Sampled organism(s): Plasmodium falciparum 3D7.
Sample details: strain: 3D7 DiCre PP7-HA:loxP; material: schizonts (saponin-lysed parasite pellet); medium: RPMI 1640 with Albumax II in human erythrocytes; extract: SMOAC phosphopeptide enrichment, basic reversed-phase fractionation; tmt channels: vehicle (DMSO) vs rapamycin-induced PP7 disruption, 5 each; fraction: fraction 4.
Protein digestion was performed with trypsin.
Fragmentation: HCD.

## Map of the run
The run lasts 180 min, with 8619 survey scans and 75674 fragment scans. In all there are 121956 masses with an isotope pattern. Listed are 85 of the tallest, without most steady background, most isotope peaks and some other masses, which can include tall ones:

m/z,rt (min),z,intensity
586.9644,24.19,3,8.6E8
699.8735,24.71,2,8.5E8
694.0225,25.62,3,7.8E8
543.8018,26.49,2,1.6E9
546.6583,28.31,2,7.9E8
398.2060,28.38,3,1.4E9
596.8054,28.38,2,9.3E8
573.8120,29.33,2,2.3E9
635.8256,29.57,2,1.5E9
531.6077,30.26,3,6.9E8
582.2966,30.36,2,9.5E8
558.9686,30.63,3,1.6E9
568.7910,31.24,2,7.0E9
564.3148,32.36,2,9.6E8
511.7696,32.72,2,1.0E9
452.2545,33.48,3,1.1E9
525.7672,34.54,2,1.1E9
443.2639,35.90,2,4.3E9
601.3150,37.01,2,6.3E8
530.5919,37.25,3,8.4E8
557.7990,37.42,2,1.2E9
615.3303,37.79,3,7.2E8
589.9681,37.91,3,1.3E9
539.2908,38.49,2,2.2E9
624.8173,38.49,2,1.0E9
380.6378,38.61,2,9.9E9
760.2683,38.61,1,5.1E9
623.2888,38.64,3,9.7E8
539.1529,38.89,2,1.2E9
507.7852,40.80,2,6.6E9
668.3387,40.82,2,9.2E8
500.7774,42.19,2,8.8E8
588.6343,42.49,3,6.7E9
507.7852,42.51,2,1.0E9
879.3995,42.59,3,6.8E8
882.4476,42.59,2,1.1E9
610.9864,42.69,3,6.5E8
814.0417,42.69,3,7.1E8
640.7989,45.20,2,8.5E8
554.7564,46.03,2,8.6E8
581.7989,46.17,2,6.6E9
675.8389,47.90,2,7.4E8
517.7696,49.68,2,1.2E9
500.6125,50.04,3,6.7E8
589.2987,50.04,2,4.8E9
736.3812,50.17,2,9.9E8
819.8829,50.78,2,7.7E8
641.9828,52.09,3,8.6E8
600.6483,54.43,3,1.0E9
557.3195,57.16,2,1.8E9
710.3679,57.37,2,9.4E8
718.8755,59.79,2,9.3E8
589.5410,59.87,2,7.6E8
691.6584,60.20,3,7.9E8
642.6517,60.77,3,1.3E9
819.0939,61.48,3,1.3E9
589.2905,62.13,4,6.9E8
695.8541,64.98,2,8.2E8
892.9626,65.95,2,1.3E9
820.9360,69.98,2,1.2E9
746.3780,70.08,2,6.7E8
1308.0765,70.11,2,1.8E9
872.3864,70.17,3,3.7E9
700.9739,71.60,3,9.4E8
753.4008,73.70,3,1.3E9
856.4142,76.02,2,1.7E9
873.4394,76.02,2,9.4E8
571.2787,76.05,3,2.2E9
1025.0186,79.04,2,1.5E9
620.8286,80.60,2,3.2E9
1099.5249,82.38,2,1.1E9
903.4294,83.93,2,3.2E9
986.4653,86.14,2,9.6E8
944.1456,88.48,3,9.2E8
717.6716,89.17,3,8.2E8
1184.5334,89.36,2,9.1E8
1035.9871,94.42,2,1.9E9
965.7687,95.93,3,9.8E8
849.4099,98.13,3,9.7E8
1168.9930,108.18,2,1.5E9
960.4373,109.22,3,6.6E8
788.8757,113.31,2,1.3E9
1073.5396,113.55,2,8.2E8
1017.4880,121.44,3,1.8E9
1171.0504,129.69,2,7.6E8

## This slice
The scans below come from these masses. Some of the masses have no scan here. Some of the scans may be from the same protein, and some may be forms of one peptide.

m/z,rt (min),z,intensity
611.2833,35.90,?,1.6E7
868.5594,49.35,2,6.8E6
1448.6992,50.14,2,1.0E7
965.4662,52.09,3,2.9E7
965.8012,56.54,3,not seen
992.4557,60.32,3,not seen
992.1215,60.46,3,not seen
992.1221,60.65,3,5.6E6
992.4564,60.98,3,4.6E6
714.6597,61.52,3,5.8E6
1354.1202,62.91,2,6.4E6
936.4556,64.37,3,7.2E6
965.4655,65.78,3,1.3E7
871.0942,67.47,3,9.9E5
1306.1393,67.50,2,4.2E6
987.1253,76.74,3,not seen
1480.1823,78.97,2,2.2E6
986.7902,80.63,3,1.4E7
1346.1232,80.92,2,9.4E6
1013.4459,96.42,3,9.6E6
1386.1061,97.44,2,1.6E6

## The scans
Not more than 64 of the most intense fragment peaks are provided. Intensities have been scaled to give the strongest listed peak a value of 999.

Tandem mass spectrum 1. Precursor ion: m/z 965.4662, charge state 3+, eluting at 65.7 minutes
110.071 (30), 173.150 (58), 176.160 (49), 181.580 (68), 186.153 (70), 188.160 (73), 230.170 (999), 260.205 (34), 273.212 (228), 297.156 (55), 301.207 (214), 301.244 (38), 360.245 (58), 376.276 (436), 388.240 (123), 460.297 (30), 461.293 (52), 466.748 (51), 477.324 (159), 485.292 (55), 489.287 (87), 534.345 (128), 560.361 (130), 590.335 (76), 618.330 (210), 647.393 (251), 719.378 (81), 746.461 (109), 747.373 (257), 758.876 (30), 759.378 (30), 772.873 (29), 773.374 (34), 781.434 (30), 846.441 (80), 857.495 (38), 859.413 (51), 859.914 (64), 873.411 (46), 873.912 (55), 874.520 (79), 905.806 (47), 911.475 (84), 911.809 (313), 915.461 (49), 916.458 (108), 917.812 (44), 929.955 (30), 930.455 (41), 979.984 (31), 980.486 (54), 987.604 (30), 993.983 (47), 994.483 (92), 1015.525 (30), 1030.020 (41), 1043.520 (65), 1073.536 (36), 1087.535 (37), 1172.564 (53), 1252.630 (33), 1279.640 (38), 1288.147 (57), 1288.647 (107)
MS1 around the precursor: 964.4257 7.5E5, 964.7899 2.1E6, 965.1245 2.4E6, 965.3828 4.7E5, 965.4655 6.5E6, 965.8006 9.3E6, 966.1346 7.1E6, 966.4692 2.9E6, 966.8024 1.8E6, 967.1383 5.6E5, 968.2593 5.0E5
Shortlist:
- (tmt)-ASTEEVS(ph)QERSENSIQVSM(ox)TK(tmt)	90%
- (tmt)-ASTEEVSQERS(ph)ENSIQVSM(ox)TK(tmt)	10%
Localization is not certain.
Identified fragments for the leading candidate: 230.170 = intact tag, 376.276 = y(1), 747.373 = b(5), 647.393 = y(4)-CH4SO, 273.212 = a(1), 301.207 = b(1), 618.330 = b(4), 477.324 = y(2), 560.361 = y(3)-CH4SO, 388.240 = b(2), 746.461 = y(5)-CH4SO, 994.483 = b(16)-H3PO4^2 iso1, 489.287 = b(3), 719.378 = a(5), 846.441 = b(6), 874.520 = y(6)-CH4SO, 590.335 = a(4), 1043.520 = b(8)-H3PO4, 360.245 = a(2), 873.912 = b(14)-H3PO4^2 iso1, 1172.564 = b(9)-H3PO4, 461.293 = a(3), 915.461 = b(7)-H3PO4, 993.983 = b(16)-H3PO4^2, 873.411 = b(14)-H3PO4^2, 930.455 = b(15)-H3PO4^2 iso1, 773.374 = b(12)-H3PO4^2 iso1, 929.955 = b(15)-H3PO4^2, 460.297 = y(2)-NH3, 987.604 = y(7)-CH4SO, 772.873 = b(12)-H3PO4^2

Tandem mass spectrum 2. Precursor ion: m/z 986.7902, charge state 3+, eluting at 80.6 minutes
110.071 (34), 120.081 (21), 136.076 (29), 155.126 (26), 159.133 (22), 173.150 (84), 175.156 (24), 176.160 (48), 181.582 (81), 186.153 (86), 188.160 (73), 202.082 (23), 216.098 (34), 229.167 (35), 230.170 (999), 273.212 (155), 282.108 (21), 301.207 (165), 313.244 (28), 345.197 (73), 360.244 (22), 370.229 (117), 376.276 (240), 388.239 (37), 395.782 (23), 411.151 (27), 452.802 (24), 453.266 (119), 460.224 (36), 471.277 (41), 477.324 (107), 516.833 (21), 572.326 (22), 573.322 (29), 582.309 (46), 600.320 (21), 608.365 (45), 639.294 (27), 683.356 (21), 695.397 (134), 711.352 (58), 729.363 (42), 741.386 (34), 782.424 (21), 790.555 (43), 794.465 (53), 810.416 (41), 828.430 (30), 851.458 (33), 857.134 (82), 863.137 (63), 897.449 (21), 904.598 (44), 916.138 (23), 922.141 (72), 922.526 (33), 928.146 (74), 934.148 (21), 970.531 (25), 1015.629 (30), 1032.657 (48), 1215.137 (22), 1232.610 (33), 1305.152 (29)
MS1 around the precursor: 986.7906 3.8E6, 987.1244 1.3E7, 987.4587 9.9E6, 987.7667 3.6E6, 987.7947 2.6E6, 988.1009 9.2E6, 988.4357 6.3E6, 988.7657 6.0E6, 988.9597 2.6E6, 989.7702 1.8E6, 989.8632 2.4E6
Shortlist:
- (tmt)-AST(ph)EEVS(ph)QERSENSIQVSMTK(tmt)	25%
- (tmt)-AST(ph)EEVSQERS(ph)ENSIQVSMTK(tmt)	25%
- (tmt)-AST(ph)EEVSQERSENS(ph)IQVSMTK(tmt)	25%
- (tmt)-AS(ph)TEEVS(ph)QERSENSIQVSMTK(tmt)	5%
Localization is not certain.
Identified fragments for the leading candidate: 230.170 = intact tag, 376.276 = y(1), 301.207 = b(1), 273.212 = a(1), 695.397 = y(4), 370.229 = b(2)-H2O, 477.324 = y(2), 794.465 = y(5), 608.365 = y(3), 729.363 = b(5)-H3PO4, 471.277 = b(3)-H3PO4, 388.239 = b(2), 922.526 = y(6), 828.430 = b(6)-H3PO4, 360.244 = a(2), 600.320 = b(4)-H3PO4

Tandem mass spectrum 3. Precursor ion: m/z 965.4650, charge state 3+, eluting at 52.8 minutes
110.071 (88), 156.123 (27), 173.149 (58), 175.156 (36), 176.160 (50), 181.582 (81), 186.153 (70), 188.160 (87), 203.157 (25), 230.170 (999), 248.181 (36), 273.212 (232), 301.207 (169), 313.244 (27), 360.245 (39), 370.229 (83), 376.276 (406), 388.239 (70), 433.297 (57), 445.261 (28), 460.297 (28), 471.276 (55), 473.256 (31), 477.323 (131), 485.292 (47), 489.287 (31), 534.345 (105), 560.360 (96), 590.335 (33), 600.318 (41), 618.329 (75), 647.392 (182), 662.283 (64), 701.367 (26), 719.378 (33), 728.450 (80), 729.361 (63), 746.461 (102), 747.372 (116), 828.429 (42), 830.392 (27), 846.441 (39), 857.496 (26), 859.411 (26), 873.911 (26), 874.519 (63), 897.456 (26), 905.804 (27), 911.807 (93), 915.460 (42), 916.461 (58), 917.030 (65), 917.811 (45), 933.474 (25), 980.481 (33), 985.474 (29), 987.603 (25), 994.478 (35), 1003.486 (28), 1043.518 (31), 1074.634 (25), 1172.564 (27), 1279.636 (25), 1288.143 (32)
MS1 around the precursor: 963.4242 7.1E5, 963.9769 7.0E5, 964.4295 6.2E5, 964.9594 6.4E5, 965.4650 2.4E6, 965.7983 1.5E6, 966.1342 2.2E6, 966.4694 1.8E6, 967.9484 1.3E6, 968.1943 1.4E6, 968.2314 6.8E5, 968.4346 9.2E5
Shortlist:
- (tmt)-ASTEEVSQERSENSIQVS(ph)M(ox)TK(tmt)	40%
- (tmt)-ASTEEVSQERSENS(ph)IQVSM(ox)TK(tmt)	20%
- (tmt)-ASTEEVS(ph)QERSENSIQVSM(ox)TK(tmt)	15%
- (tmt)-ASTEEVSQERS(ph)ENSIQVSM(ox)TK(tmt)	15%
Localization is not certain.
Identified fragments for the leading candidate: 230.170 = intact tag, 376.276 = y(1), 273.212 = a(1), 301.207 = b(1), 477.323 = y(2), 747.372 = b(5), 560.360 = y(3)-CH4SO, 370.229 = b(2)-H2O, 618.329 = b(4), 388.239 = b(2), 729.361 = b(5)-H2O, 471.276 = b(3)-H2O, 915.460 = b(7)-H2O, 828.429 = b(6)-H2O, 600.318 = b(4)-H2O, 360.245 = a(2), 846.441 = b(6), 994.478 = b(16)-NH3^2, 590.335 = a(4), 719.378 = a(5), 1043.518 = b(8)-H2O, 489.287 = b(3), 460.297 = y(2)-NH3, 1172.564 = b(9)-H2O, 830.392 = b(13)-NH3^2, 933.474 = b(7)

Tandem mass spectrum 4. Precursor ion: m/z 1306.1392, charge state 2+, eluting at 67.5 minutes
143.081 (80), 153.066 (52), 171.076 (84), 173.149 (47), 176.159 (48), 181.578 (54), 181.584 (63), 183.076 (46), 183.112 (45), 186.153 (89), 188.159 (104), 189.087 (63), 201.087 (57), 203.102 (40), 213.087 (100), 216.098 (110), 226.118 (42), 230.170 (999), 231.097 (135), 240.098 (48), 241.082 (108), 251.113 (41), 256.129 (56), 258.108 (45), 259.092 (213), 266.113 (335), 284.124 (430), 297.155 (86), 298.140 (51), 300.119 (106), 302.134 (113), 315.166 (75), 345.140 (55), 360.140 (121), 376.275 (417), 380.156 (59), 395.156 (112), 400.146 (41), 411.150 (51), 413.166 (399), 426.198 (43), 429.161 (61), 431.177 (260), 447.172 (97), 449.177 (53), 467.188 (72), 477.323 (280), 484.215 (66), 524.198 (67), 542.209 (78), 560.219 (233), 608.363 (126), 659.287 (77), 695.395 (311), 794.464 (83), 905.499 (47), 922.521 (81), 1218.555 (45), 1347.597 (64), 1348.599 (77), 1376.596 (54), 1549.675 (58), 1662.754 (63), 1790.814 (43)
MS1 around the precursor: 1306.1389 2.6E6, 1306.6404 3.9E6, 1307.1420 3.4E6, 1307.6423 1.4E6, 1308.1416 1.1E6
Shortlist:
- (ac)-ASTEEVSQERSENSIQVSMTK(tmt)	99%
Identified fragments: 230.170 = intact tag, 284.124 = b(3)-H2O, 376.275 = y(1), 413.166 = b(4)-H2O, 695.395 = y(4), 477.323 = y(2), 431.177 = b(4), 560.219 = b(5), 608.363 = y(3), 360.140 = int TEE, 302.134 = b(3), 447.172 = int STEE, 297.155 = int VSQ-H2O, 794.464 = y(5), 922.521 = y(6), 542.209 = b(5)-H2O, 659.287 = b(6), 315.166 = int VSQ, 201.087 = b(2), 345.140 = int SQE, 905.499 = y(6)-NH3, 183.076 = b(2)-H2O

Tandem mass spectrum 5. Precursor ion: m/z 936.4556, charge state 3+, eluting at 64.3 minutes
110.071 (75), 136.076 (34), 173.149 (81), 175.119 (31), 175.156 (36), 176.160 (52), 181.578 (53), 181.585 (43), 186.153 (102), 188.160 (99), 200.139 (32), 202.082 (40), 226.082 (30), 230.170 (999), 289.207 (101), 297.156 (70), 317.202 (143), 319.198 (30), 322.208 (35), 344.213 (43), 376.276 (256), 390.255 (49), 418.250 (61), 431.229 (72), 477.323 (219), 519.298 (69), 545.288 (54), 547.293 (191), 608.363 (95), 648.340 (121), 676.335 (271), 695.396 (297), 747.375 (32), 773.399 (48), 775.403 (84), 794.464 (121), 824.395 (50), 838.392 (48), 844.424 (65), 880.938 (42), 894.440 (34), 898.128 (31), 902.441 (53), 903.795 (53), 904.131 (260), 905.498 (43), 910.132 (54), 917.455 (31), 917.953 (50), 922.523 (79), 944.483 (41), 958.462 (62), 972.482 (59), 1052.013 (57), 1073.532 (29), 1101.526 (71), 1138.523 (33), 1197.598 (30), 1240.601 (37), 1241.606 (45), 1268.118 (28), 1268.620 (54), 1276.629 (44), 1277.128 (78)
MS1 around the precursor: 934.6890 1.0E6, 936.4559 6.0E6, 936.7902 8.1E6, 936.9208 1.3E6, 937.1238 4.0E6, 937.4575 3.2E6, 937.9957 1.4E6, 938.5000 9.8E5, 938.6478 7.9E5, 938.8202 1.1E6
Relative to scan 4, this peptide measures about 196.08 Da heavier. Recurring here: scan 4's y(1), y(2), y(3), y(4), y(5) and y(6).
Shortlist:
- (tmt)-STEEVS(ph)QERSENSIQVSMTK(tmt)	85%
- (tmt)-STEEVSQERS(ph)ENSIQVSMTK(tmt)	10%
- (tmt)-STEEVSQERSENS(ph)IQVSMTK(tmt)	5%
Localization is not certain.
Identified fragments for the leading candidate: 230.170 = intact tag, 695.396 = y(4), 676.335 = b(4), 376.276 = y(1), 477.323 = y(2), 547.293 = b(3), 317.202 = b(1), 648.340 = a(4), 794.464 = y(5), 289.207 = a(1), 608.363 = y(3), 775.403 = b(5), 922.523 = y(6), 1101.526 = b(8)-H3PO4, 519.298 = a(3), 844.424 = b(6)-H3PO4, 958.462 = b(15)-H3PO4^2, 418.250 = b(2), 972.482 = b(7)-H3PO4, 903.795 = p-H3PO4^3, 390.255 = a(2), 905.498 = y(6)-NH3, 202.082 = int NS, 894.440 = b(14)-H3PO4^2

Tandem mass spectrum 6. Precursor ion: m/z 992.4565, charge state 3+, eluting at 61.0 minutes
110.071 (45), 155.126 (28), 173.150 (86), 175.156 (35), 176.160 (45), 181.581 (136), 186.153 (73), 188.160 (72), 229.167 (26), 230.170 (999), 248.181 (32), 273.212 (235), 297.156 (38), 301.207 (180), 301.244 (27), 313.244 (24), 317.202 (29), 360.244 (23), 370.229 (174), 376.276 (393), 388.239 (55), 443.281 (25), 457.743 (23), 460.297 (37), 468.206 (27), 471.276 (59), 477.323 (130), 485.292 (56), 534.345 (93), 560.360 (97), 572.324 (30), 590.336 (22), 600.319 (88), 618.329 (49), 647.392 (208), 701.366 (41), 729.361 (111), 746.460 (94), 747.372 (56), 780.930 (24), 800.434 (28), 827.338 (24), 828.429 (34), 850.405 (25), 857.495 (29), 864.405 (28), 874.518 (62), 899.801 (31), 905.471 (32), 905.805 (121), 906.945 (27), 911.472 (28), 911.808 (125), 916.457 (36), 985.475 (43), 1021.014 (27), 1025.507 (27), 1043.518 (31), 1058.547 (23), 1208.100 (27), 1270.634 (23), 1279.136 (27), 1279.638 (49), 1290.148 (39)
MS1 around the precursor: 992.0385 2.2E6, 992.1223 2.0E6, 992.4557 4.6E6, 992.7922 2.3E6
Shortlist:
- (tmt)-AS(ph)TEEVSQERSENSIQVS(ph)M(ox)TK(tmt) isolated at M+1	20%
- (tmt)-AS(ph)TEEVSQERSENS(ph)IQVSM(ox)TK(tmt) isolated at M+1	15%
- (tmt)-AS(ph)TEEVSQERS(ph)ENSIQVSM(ox)TK(tmt) isolated at M+1	10%
- (tmt)-AST(ph)EEVSQERSENSIQVS(ph)M(ox)TK(tmt) isolated at M+1	10%
Localization is not certain.
Identified fragments for the leading candidate: 230.170 = intact tag, 376.276 = y(1), 273.212 = a(1), 301.207 = b(1), 370.229 = b(2)-H3PO4, 477.323 = y(2), 729.361 = b(5)-H3PO4, 560.360 = y(3)-CH4SO, 600.319 = b(4)-H3PO4, 471.276 = b(3)-H3PO4, 460.297 = y(2)-NH3, 828.429 = b(6)-H3PO4, 1043.518 = b(8)-H3PO4, 468.206 = b(2), 827.338 = b(5)

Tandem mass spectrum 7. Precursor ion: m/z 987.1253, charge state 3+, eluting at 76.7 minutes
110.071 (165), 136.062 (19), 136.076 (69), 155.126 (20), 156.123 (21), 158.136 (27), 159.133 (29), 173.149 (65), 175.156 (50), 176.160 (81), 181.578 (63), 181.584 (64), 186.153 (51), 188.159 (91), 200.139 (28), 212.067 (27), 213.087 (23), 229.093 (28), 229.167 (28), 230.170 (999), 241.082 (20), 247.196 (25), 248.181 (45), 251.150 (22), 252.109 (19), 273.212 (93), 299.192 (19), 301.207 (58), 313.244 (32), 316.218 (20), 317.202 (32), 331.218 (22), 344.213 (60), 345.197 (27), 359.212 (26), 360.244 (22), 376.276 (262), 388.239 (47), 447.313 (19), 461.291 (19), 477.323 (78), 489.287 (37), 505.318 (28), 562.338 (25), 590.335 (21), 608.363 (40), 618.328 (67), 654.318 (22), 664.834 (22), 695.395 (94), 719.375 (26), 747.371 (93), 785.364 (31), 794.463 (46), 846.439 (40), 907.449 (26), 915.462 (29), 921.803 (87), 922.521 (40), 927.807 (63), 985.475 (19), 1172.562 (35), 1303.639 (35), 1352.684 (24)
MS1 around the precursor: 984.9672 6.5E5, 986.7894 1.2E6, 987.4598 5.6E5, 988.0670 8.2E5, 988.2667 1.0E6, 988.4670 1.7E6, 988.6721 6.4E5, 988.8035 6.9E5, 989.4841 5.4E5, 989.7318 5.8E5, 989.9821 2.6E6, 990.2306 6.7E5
Shortlist:
- (tmt)-ASTEEVS(ph)QERSENS(ph)IQVSMTK(tmt) isolated at M+1	55%
- (tmt)-ASTEEVS(ph)QERS(ph)ENSIQVSMTK(tmt) isolated at M+1	40%
Localization is not certain.
Identified fragments for the leading candidate: 230.170 = intact tag, 376.276 = y(1), 695.395 = y(4), 273.212 = a(1), 747.371 = b(5), 477.323 = y(2), 618.328 = b(4), 301.207 = b(1), 388.239 = b(2), 794.463 = y(5), 608.363 = y(3), 922.521 = y(6), 846.439 = b(6), 489.287 = b(3), 1172.562 = b(9)-H3PO4, 915.462 = b(7)-H3PO4, 719.375 = a(5), 360.244 = a(2), 664.834 = b(10)-H3PO4^2, 590.335 = a(4), 461.291 = a(3)

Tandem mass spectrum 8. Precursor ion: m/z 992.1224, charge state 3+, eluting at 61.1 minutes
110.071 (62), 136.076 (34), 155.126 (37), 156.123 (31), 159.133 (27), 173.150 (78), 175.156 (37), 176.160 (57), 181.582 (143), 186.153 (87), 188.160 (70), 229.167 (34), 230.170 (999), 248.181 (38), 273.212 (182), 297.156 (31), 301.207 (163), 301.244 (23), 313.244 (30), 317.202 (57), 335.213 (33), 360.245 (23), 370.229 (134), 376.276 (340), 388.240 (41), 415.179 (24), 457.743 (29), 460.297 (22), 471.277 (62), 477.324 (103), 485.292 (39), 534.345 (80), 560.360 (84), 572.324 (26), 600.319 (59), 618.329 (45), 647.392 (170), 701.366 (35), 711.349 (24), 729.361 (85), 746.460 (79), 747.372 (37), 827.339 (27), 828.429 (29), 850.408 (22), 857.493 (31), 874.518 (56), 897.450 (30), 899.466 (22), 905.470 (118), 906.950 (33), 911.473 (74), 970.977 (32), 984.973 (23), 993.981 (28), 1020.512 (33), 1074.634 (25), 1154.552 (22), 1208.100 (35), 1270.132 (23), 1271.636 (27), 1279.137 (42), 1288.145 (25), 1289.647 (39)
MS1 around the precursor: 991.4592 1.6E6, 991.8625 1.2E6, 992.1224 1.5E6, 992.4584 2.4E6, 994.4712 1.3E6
Shortlist:
- (tmt)-AST(ph)EEVSQERSENSIQVS(ph)M(ox)TK(tmt)	35%
- (tmt)-AS(ph)TEEVSQERSENSIQVS(ph)M(ox)TK(tmt)	10%
- (tmt)-ASTEEVS(ph)QERSENSIQVS(ph)M(ox)TK(tmt)	5%
- (tmt)-ASTEEVSQERSENS(ph)IQVS(ph)M(ox)TK(tmt)	5%
Localization is not certain.
Identified fragments for the leading candidate: 230.170 = intact tag, 376.276 = y(1), 273.212 = a(1), 301.207 = b(1), 370.229 = b(2)-H2O, 477.324 = y(2), 729.361 = b(5)-H3PO4, 560.360 = y(3)-CH4SO, 471.277 = b(3)-H3PO4, 600.319 = b(4)-H3PO4, 388.240 = b(2), 828.429 = b(6)-H3PO4, 993.981 = b(16)-H3PO4^2, 827.339 = b(5), 360.245 = a(2), 460.297 = y(2)-NH3

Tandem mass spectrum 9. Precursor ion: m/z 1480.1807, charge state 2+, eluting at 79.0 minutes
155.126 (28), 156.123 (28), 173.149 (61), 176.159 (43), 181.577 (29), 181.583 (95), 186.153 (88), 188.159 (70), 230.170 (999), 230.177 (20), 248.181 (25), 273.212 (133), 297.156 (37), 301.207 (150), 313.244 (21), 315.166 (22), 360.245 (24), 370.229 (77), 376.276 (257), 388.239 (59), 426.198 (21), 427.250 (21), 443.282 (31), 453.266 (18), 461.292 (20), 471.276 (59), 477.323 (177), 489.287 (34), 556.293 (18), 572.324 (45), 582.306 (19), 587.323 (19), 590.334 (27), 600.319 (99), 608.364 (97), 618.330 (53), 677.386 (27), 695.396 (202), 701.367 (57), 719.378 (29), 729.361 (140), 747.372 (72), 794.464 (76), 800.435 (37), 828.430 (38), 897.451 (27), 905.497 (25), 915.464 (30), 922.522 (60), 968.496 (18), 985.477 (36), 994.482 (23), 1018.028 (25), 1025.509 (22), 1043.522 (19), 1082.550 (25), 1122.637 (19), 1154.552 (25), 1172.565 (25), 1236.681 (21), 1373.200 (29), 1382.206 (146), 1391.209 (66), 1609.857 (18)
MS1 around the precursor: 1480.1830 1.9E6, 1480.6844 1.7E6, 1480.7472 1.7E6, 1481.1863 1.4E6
Shortlist:
- (tmt)-ASTEEVS(ph)QERS(ph)ENSIQVSMTK(tmt) isolated at M+1	98%
Identified fragments: 230.170 = intact tag, 376.276 = y(1), 695.396 = y(4), 477.323 = y(2), 301.207 = b(1), 729.361 = b(5)-H2O, 273.212 = a(1), 600.319 = b(4)-H2O, 608.364 = y(3), 370.229 = b(2)-H2O, 794.464 = y(5), 747.372 = b(5), 922.522 = y(6), 388.239 = b(2), 471.276 = b(3)-H2O, 618.330 = b(4), 828.430 = b(6)-H2O, 297.156 = int NSI-H2O, 489.287 = b(3), 915.464 = b(7)-H3PO4, 719.378 = a(5), 677.386 = y(4)-H2O, 590.334 = a(4), 905.497 = y(6)-NH3, 1172.565 = b(9)-H3PO4, 360.245 = a(2), 315.166 = int NSI, 1236.681 = y(9), 461.292 = a(3), 1043.522 = b(8)-H3PO4, 1122.637 = y(8)

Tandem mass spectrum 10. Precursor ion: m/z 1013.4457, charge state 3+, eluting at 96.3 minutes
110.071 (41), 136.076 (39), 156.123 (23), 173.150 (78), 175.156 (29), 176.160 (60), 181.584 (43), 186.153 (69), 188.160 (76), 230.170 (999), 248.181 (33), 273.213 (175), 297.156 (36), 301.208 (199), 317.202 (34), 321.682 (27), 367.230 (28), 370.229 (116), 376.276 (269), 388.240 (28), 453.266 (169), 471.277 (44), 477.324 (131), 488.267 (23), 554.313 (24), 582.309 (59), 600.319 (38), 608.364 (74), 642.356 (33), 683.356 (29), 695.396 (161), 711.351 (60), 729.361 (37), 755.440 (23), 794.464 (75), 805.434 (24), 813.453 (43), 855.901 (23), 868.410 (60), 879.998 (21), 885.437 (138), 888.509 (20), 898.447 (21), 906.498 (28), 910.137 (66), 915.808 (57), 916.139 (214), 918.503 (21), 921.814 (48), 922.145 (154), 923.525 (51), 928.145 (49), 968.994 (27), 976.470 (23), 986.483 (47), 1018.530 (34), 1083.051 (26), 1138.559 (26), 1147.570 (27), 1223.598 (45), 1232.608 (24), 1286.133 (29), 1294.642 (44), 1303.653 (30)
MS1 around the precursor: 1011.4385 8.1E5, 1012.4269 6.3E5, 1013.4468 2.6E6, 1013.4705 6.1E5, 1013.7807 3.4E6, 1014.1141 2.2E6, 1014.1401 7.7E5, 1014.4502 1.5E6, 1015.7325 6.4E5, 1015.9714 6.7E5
Shortlist:
- (tmt)-AST(ph)EEVS(ph)QERSENS(ph)IQVSMTK(tmt)	30%
- (tmt)-AST(ph)EEVSQERS(ph)ENS(ph)IQVSMTK(tmt)	25%
- (tmt)-AST(ph)EEVS(ph)QERS(ph)ENSIQVSMTK(tmt)	20%
- (tmt)-AS(ph)TEEVS(ph)QERSENS(ph)IQVSMTK(tmt)	5%
Localization is not certain.
Identified fragments for the leading candidate: 230.170 = intact tag, 376.276 = y(1), 301.208 = b(1), 273.213 = a(1), 695.396 = y(4), 477.324 = y(2), 370.229 = b(2)-H2O, 794.464 = y(5), 608.364 = y(3), 471.277 = b(3)-H3PO4, 600.319 = b(4)-H3PO4, 729.361 = b(5)-H3PO4, 388.240 = b(2)

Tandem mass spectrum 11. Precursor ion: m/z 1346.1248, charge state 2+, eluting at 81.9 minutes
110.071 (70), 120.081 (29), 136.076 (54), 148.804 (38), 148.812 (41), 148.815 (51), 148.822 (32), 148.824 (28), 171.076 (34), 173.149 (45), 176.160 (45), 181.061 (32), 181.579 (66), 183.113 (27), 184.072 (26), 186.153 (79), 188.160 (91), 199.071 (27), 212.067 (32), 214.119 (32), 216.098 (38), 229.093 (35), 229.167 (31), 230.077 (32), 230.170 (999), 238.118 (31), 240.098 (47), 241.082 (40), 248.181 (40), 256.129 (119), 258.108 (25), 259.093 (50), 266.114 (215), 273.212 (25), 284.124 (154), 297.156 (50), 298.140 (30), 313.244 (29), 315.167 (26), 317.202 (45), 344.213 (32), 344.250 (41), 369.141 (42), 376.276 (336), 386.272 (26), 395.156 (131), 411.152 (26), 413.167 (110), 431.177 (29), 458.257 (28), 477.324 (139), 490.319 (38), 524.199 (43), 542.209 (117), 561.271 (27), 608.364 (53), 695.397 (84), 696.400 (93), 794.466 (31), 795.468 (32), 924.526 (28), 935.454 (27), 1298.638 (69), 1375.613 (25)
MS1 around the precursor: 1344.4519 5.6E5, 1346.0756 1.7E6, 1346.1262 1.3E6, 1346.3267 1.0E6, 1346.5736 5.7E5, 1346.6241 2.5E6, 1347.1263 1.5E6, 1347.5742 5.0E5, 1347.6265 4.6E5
Compared with scan 4, the neutral mass is about 79.97 Da heavier. Shared peaks include that scan's b(4), y(1), y(2), y(3), y(4) and y(5).
Shortlist:
- (ac)-ASTEEVSQERSENS(ph)IQVSMTK(tmt)	75%
- (ac)-ASTEEVSQERS(ph)ENSIQVSMTK(tmt)	10%
Localization is not certain.
Identified fragments for the leading candidate: 230.170 = intact tag, 376.276 = y(1), 284.124 = b(3)-H2O, 477.324 = y(2), 542.209 = b(5)-H2O, 413.167 = b(4)-H2O, 695.397 = y(4), 1298.638 = y(9)-H2O, 608.364 = y(3), 297.156 = int VSQ-H2O, 794.466 = y(5), 431.177 = b(4), 315.167 = int VSQ

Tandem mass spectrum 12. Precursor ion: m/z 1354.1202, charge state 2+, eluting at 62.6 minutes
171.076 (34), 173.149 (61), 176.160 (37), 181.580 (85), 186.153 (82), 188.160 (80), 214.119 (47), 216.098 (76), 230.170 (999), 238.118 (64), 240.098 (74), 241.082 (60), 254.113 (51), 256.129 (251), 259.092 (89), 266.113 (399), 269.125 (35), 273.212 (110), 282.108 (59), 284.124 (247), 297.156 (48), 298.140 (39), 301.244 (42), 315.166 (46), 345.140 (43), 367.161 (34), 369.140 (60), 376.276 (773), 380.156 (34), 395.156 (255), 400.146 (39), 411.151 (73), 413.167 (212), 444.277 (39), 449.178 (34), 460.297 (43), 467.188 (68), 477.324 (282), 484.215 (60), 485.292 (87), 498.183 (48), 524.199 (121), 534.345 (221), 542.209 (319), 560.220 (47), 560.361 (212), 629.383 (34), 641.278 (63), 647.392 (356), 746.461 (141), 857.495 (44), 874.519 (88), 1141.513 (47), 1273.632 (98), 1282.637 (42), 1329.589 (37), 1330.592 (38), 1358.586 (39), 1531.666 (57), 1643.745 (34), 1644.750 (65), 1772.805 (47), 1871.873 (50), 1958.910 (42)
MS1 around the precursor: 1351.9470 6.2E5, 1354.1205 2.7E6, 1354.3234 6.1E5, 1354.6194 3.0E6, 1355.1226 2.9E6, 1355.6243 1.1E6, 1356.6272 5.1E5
Shortlist:
- (ac)-ASTEEVSQERSENSIQVS(ph)M(ox)TK(tmt)	25%
- (ac)-AST(ph)EEVSQERSENSIQVSM(ox)TK(tmt)	10%
- (ac)-ASTEEVS(ph)QERSENSIQVSM(ox)TK(tmt)	5%
- (ac)-AS(ph)TEEVSQERSENSIQVSM(ox)TK(tmt)	5%
Localization is not certain.
Identified fragments for the leading candidate: 230.170 = intact tag, 376.276 = y(1), 542.209 = b(5)-H2O, 477.324 = y(2), 284.124 = b(3)-H2O, 560.361 = y(3)-CH4SO, 413.167 = b(4)-H2O, 641.278 = b(6)-H2O, 1531.666 = y(11)-NH3, 297.156 = int VSQ-H2O, 1141.513 = b(10)-H2O, 560.220 = b(5), 315.166 = int VSQ, 460.297 = y(2)-NH3, 345.140 = int SQE, 1358.586 = b(12)-NH3

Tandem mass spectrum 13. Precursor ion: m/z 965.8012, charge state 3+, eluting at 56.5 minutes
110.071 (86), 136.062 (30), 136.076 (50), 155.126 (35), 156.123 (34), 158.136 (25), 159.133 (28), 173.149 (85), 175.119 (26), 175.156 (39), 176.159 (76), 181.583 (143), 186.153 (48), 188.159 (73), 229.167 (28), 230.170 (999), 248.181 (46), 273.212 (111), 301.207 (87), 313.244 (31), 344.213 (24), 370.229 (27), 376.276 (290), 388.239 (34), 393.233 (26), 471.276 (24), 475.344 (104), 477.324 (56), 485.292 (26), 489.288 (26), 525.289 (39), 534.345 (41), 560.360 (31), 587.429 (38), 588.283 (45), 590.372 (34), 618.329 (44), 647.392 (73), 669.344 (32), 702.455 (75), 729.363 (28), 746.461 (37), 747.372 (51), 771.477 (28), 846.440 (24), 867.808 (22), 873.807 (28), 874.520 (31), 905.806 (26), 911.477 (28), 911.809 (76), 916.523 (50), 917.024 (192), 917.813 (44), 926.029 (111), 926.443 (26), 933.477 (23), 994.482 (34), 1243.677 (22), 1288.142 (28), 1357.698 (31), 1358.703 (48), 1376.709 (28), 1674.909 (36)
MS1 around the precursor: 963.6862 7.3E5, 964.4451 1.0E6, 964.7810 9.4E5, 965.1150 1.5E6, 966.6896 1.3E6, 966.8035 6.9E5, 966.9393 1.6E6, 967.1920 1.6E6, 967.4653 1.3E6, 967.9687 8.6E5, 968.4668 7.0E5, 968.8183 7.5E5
Shortlist:
- (tmt)-ASTEEVSQERSENSIQVS(ph)M(ox)TK(tmt) isolated at M+1	50%
- (tmt)-ASTEEVSQERSENS(ph)IQVSM(ox)TK(tmt) isolated at M+1	25%
- (tmt)-ASTEEVSQERS(ph)ENSIQVSM(ox)TK(tmt) isolated at M+1	15%
Localization is not certain.
Identified fragments for the leading candidate: 230.170 = intact tag, 376.276 = y(1), 273.212 = a(1), 301.207 = b(1), 477.324 = y(2), 747.372 = b(5), 618.329 = b(4), 388.239 = b(2), 994.482 = b(16)-NH3^2, 560.360 = y(3)-CH4SO, 729.363 = b(5)-H2O, 370.229 = b(2)-H2O, 489.288 = b(3), 846.440 = b(6), 471.276 = b(3)-H2O, 933.477 = b(7)

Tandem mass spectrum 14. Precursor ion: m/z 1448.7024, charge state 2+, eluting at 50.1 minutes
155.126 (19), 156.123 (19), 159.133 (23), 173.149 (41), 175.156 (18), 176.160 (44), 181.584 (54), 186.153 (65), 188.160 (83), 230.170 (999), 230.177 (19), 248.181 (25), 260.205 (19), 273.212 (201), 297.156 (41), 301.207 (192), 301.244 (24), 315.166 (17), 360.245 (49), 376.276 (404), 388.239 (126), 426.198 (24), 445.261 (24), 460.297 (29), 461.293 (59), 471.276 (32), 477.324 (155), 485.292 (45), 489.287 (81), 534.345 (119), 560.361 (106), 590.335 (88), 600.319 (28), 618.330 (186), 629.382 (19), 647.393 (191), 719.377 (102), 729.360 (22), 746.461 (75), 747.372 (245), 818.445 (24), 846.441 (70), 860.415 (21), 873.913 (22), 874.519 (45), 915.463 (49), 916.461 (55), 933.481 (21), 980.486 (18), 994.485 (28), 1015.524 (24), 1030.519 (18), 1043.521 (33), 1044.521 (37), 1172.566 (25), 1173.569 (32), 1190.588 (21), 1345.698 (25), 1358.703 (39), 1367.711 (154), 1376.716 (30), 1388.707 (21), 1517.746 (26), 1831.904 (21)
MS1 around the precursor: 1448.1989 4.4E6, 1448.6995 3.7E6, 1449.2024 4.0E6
Shortlist:
- (tmt)-ASTEEVSQERSENSIQVS(ph)M(ox)TK(tmt) isolated at M+2	30%
- (tmt)-ASTEEVSQERS(ph)ENSIQVSM(ox)TK(tmt) isolated at M+2	25%
- (tmt)-ASTEEVS(ph)QERSENSIQVSM(ox)TK(tmt) isolated at M+2	20%
- (tmt)-ASTEEVSQERSENS(ph)IQVSM(ox)TK(tmt) isolated at M+2	15%
Localization is not certain.
Identified fragments for the leading candidate: 230.170 = intact tag, 376.276 = y(1), 747.372 = b(5), 273.212 = a(1), 301.207 = b(1), 618.330 = b(4), 477.324 = y(2), 388.239 = b(2), 560.361 = y(3)-CH4SO, 719.377 = a(5), 590.335 = a(4), 489.287 = b(3), 846.441 = b(6), 461.293 = a(3), 916.461 = b(7)-H2O iso1, 360.245 = a(2), 915.463 = b(7)-H2O, 297.156 = int VSQ-H2O, 1044.521 = b(8)-H2O iso1, 1043.521 = b(8)-H2O, 471.276 = b(3)-H2O, 1173.569 = b(9)-H2O iso1, 460.297 = y(2)-NH3, 600.319 = b(4)-H2O, 1172.566 = b(9)-H2O, 818.445 = a(6), 729.360 = b(5)-H2O, 933.481 = b(7), 315.166 = int VSQ

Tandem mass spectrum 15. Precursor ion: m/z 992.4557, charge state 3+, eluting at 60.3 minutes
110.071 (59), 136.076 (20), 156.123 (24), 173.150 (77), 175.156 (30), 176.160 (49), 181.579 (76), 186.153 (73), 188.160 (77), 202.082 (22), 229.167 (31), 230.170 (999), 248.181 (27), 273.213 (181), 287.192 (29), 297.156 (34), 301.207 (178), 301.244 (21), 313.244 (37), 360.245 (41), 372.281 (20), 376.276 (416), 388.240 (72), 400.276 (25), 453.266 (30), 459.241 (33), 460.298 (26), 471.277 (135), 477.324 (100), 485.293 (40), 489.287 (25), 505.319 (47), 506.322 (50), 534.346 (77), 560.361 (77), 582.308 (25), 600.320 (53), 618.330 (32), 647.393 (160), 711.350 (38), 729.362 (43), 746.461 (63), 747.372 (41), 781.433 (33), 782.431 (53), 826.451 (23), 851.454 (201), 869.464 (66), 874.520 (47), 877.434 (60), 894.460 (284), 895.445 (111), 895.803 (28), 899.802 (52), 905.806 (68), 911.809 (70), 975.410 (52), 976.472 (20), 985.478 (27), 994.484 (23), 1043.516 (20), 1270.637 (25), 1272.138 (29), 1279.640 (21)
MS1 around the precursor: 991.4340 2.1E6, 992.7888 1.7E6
Shortlist:
- (tmt)-ASTEEVS(ph)QERSENSIQVS(ph)M(ox)TK(tmt) isolated at M+1	30%
- (tmt)-ASTEEVS(ph)QERSENS(ph)IQVSM(ox)TK(tmt) isolated at M+1	15%
- (tmt)-ASTEEVSQERSENS(ph)IQVS(ph)M(ox)TK(tmt) isolated at M+1	15%
- (tmt)-ASTEEVS(ph)QERS(ph)ENSIQVSM(ox)TK(tmt) isolated at M+1	15%
Localization is not certain.
Identified fragments for the leading candidate: 230.170 = intact tag, 376.276 = y(1), 273.213 = a(1), 301.207 = b(1), 471.277 = b(3)-H2O, 477.324 = y(2), 560.361 = y(3)-CH4SO, 388.240 = b(2), 600.320 = b(4)-H2O, 729.362 = b(5)-H2O, 360.245 = a(2), 747.372 = b(5), 618.330 = b(4), 460.298 = y(2)-NH3, 489.287 = b(3), 1043.516 = b(8)-H3PO4

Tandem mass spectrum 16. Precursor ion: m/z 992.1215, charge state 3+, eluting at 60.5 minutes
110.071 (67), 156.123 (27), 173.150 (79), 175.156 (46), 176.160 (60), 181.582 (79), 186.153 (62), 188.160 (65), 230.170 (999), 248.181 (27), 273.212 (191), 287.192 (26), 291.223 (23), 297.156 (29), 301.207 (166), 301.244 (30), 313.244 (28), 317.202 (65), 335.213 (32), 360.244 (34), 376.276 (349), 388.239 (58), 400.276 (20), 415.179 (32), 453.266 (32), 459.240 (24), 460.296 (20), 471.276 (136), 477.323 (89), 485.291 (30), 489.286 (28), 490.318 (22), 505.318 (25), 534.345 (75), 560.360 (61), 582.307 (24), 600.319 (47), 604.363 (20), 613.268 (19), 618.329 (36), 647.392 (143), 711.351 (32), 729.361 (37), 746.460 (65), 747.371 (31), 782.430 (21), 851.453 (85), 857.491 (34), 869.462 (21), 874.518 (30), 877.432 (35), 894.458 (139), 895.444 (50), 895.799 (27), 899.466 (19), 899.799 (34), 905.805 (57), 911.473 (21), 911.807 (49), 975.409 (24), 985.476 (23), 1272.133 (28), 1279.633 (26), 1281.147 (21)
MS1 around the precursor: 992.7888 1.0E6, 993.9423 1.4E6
Shortlist:
- (tmt)-ASTEEVS(ph)QERSENSIQVS(ph)M(ox)TK(tmt)	20%
- (tmt)-ASTEEVSQERSENS(ph)IQVS(ph)M(ox)TK(tmt)	20%
- (tmt)-ASTEEVS(ph)QERSENS(ph)IQVSM(ox)TK(tmt)	15%
- (tmt)-ASTEEVS(ph)QERS(ph)ENSIQVSM(ox)TK(tmt)	15%
Localization is not certain.
Identified fragments for the leading candidate: 230.170 = intact tag, 376.276 = y(1), 273.212 = a(1), 301.207 = b(1), 471.276 = b(3)-H2O, 477.323 = y(2), 560.360 = y(3)-CH4SO, 388.239 = b(2), 600.319 = b(4)-H2O, 729.361 = b(5)-H2O, 618.329 = b(4), 360.244 = a(2), 747.371 = b(5), 489.286 = b(3), 460.296 = y(2)-NH3

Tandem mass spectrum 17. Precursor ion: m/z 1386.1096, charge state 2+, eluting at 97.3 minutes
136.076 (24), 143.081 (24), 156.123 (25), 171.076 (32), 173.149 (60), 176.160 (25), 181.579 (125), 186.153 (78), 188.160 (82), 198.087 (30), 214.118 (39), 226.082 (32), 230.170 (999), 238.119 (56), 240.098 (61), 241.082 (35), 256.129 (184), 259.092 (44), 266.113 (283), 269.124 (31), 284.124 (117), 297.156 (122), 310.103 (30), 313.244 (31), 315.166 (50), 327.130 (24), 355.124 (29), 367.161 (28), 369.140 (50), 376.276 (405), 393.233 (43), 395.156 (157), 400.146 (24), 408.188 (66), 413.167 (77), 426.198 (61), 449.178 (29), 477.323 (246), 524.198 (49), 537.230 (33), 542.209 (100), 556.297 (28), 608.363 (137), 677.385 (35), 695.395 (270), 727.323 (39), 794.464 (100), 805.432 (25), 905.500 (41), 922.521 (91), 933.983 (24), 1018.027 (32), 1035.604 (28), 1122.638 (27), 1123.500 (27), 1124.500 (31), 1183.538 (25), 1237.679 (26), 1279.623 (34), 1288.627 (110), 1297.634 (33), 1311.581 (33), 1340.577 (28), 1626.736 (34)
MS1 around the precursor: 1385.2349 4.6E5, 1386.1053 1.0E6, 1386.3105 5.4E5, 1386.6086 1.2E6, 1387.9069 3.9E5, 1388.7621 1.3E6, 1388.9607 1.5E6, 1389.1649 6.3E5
Shortlist:
- (ac)-AST(ph)EEVSQERS(ph)ENSIQVSMTK(tmt)	30%
- (ac)-AS(ph)TEEVSQERS(ph)ENSIQVSMTK(tmt)	30%
- (ac)-AST(ph)EEVS(ph)QERSENSIQVSMTK(tmt)	15%
- (ac)-AS(ph)TEEVS(ph)QERSENSIQVSMTK(tmt)	15%
Localization is not certain.
Identified fragments for the leading candidate: 230.170 = intact tag, 376.276 = y(1), 695.395 = y(4), 477.323 = y(2), 608.363 = y(3), 297.156 = int VSQ-H2O, 284.124 = b(3)-H3PO4, 794.464 = y(5), 542.209 = b(5)-H3PO4, 922.521 = y(6), 413.167 = b(4)-H3PO4, 315.166 = int VSQ, 905.500 = y(6)-NH3, 677.385 = y(4)-H2O, 1035.604 = y(7), 1122.638 = y(8)

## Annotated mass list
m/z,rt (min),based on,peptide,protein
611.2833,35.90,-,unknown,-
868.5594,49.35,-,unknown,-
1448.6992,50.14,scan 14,(tmt)-ASTEEVSQERSENSIQVS(ph)M(ox)TK(tmt) isolated at M+2 (site uncertain),ALBA3
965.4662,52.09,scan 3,(tmt)-ASTEEVSQERSENSIQVS(ph)M(ox)TK(tmt) (site uncertain),ALBA3
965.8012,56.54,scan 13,(tmt)-ASTEEVSQERSENSIQVS(ph)M(ox)TK(tmt) isolated at M+1 (site uncertain),ALBA3
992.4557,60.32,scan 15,(tmt)-ASTEEVS(ph)QERSENSIQVS(ph)M(ox)TK(tmt) isolated at M+1 (only a guess),"ALBA3, if the peptide is right"
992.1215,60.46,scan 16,(tmt)-ASTEEVS(ph)QERSENSIQVS(ph)M(ox)TK(tmt) (only a guess),"ALBA3, if the peptide is right"
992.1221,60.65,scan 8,(tmt)-AST(ph)EEVSQERSENSIQVS(ph)M(ox)TK(tmt) (only a guess),"ALBA3, if the peptide is right"
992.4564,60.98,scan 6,(tmt)-AS(ph)TEEVSQERSENSIQVS(ph)M(ox)TK(tmt) isolated at M+1 (only a guess),"ALBA3, if the peptide is right"
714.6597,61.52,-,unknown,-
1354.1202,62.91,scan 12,(ac)-ASTEEVSQERSENSIQVS(ph)M(ox)TK(tmt) (only a guess),"ALBA3, if the peptide is right"
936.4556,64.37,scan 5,(tmt)-STEEVS(ph)QERSENSIQVSMTK(tmt) (site uncertain),ALBA3
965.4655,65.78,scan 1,(tmt)-ASTEEVS(ph)QERSENSIQVSM(ox)TK(tmt) (site uncertain),ALBA3
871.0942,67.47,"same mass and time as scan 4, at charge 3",(ac)-ASTEEVSQERSENSIQVSMTK(tmt),ALBA3
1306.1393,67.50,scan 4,(ac)-ASTEEVSQERSENSIQVSMTK(tmt),ALBA3
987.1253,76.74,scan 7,(tmt)-ASTEEVS(ph)QERSENS(ph)IQVSMTK(tmt) isolated at M+1 (site uncertain),ALBA3
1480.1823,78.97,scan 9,(tmt)-ASTEEVS(ph)QERS(ph)ENSIQVSMTK(tmt) isolated at M+1,ALBA3
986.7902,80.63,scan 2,(tmt)-AST(ph)EEVS(ph)QERSENSIQVSMTK(tmt) (site uncertain),ALBA3
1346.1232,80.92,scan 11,(ac)-ASTEEVSQERSENS(ph)IQVSMTK(tmt) (site uncertain),ALBA3
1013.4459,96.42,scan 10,(tmt)-AST(ph)EEVS(ph)QERSENS(ph)IQVSMTK(tmt) (only a guess),"ALBA3, if the peptide is right"
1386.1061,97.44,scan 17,(ac)-AST(ph)EEVSQERS(ph)ENSIQVSMTK(tmt) (site uncertain),ALBA3

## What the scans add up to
- Scans 1, 2, 3, 4, 5, 7, 9, 11, 13, 14 and 17: 2 peptides of Endonuclease ALBA3 (ALBA3, Q8IJX8). These scans cover residues 2-22 of its 107 residues. Scans 6, 8, 10, 12, 15 and 16 may belong here too.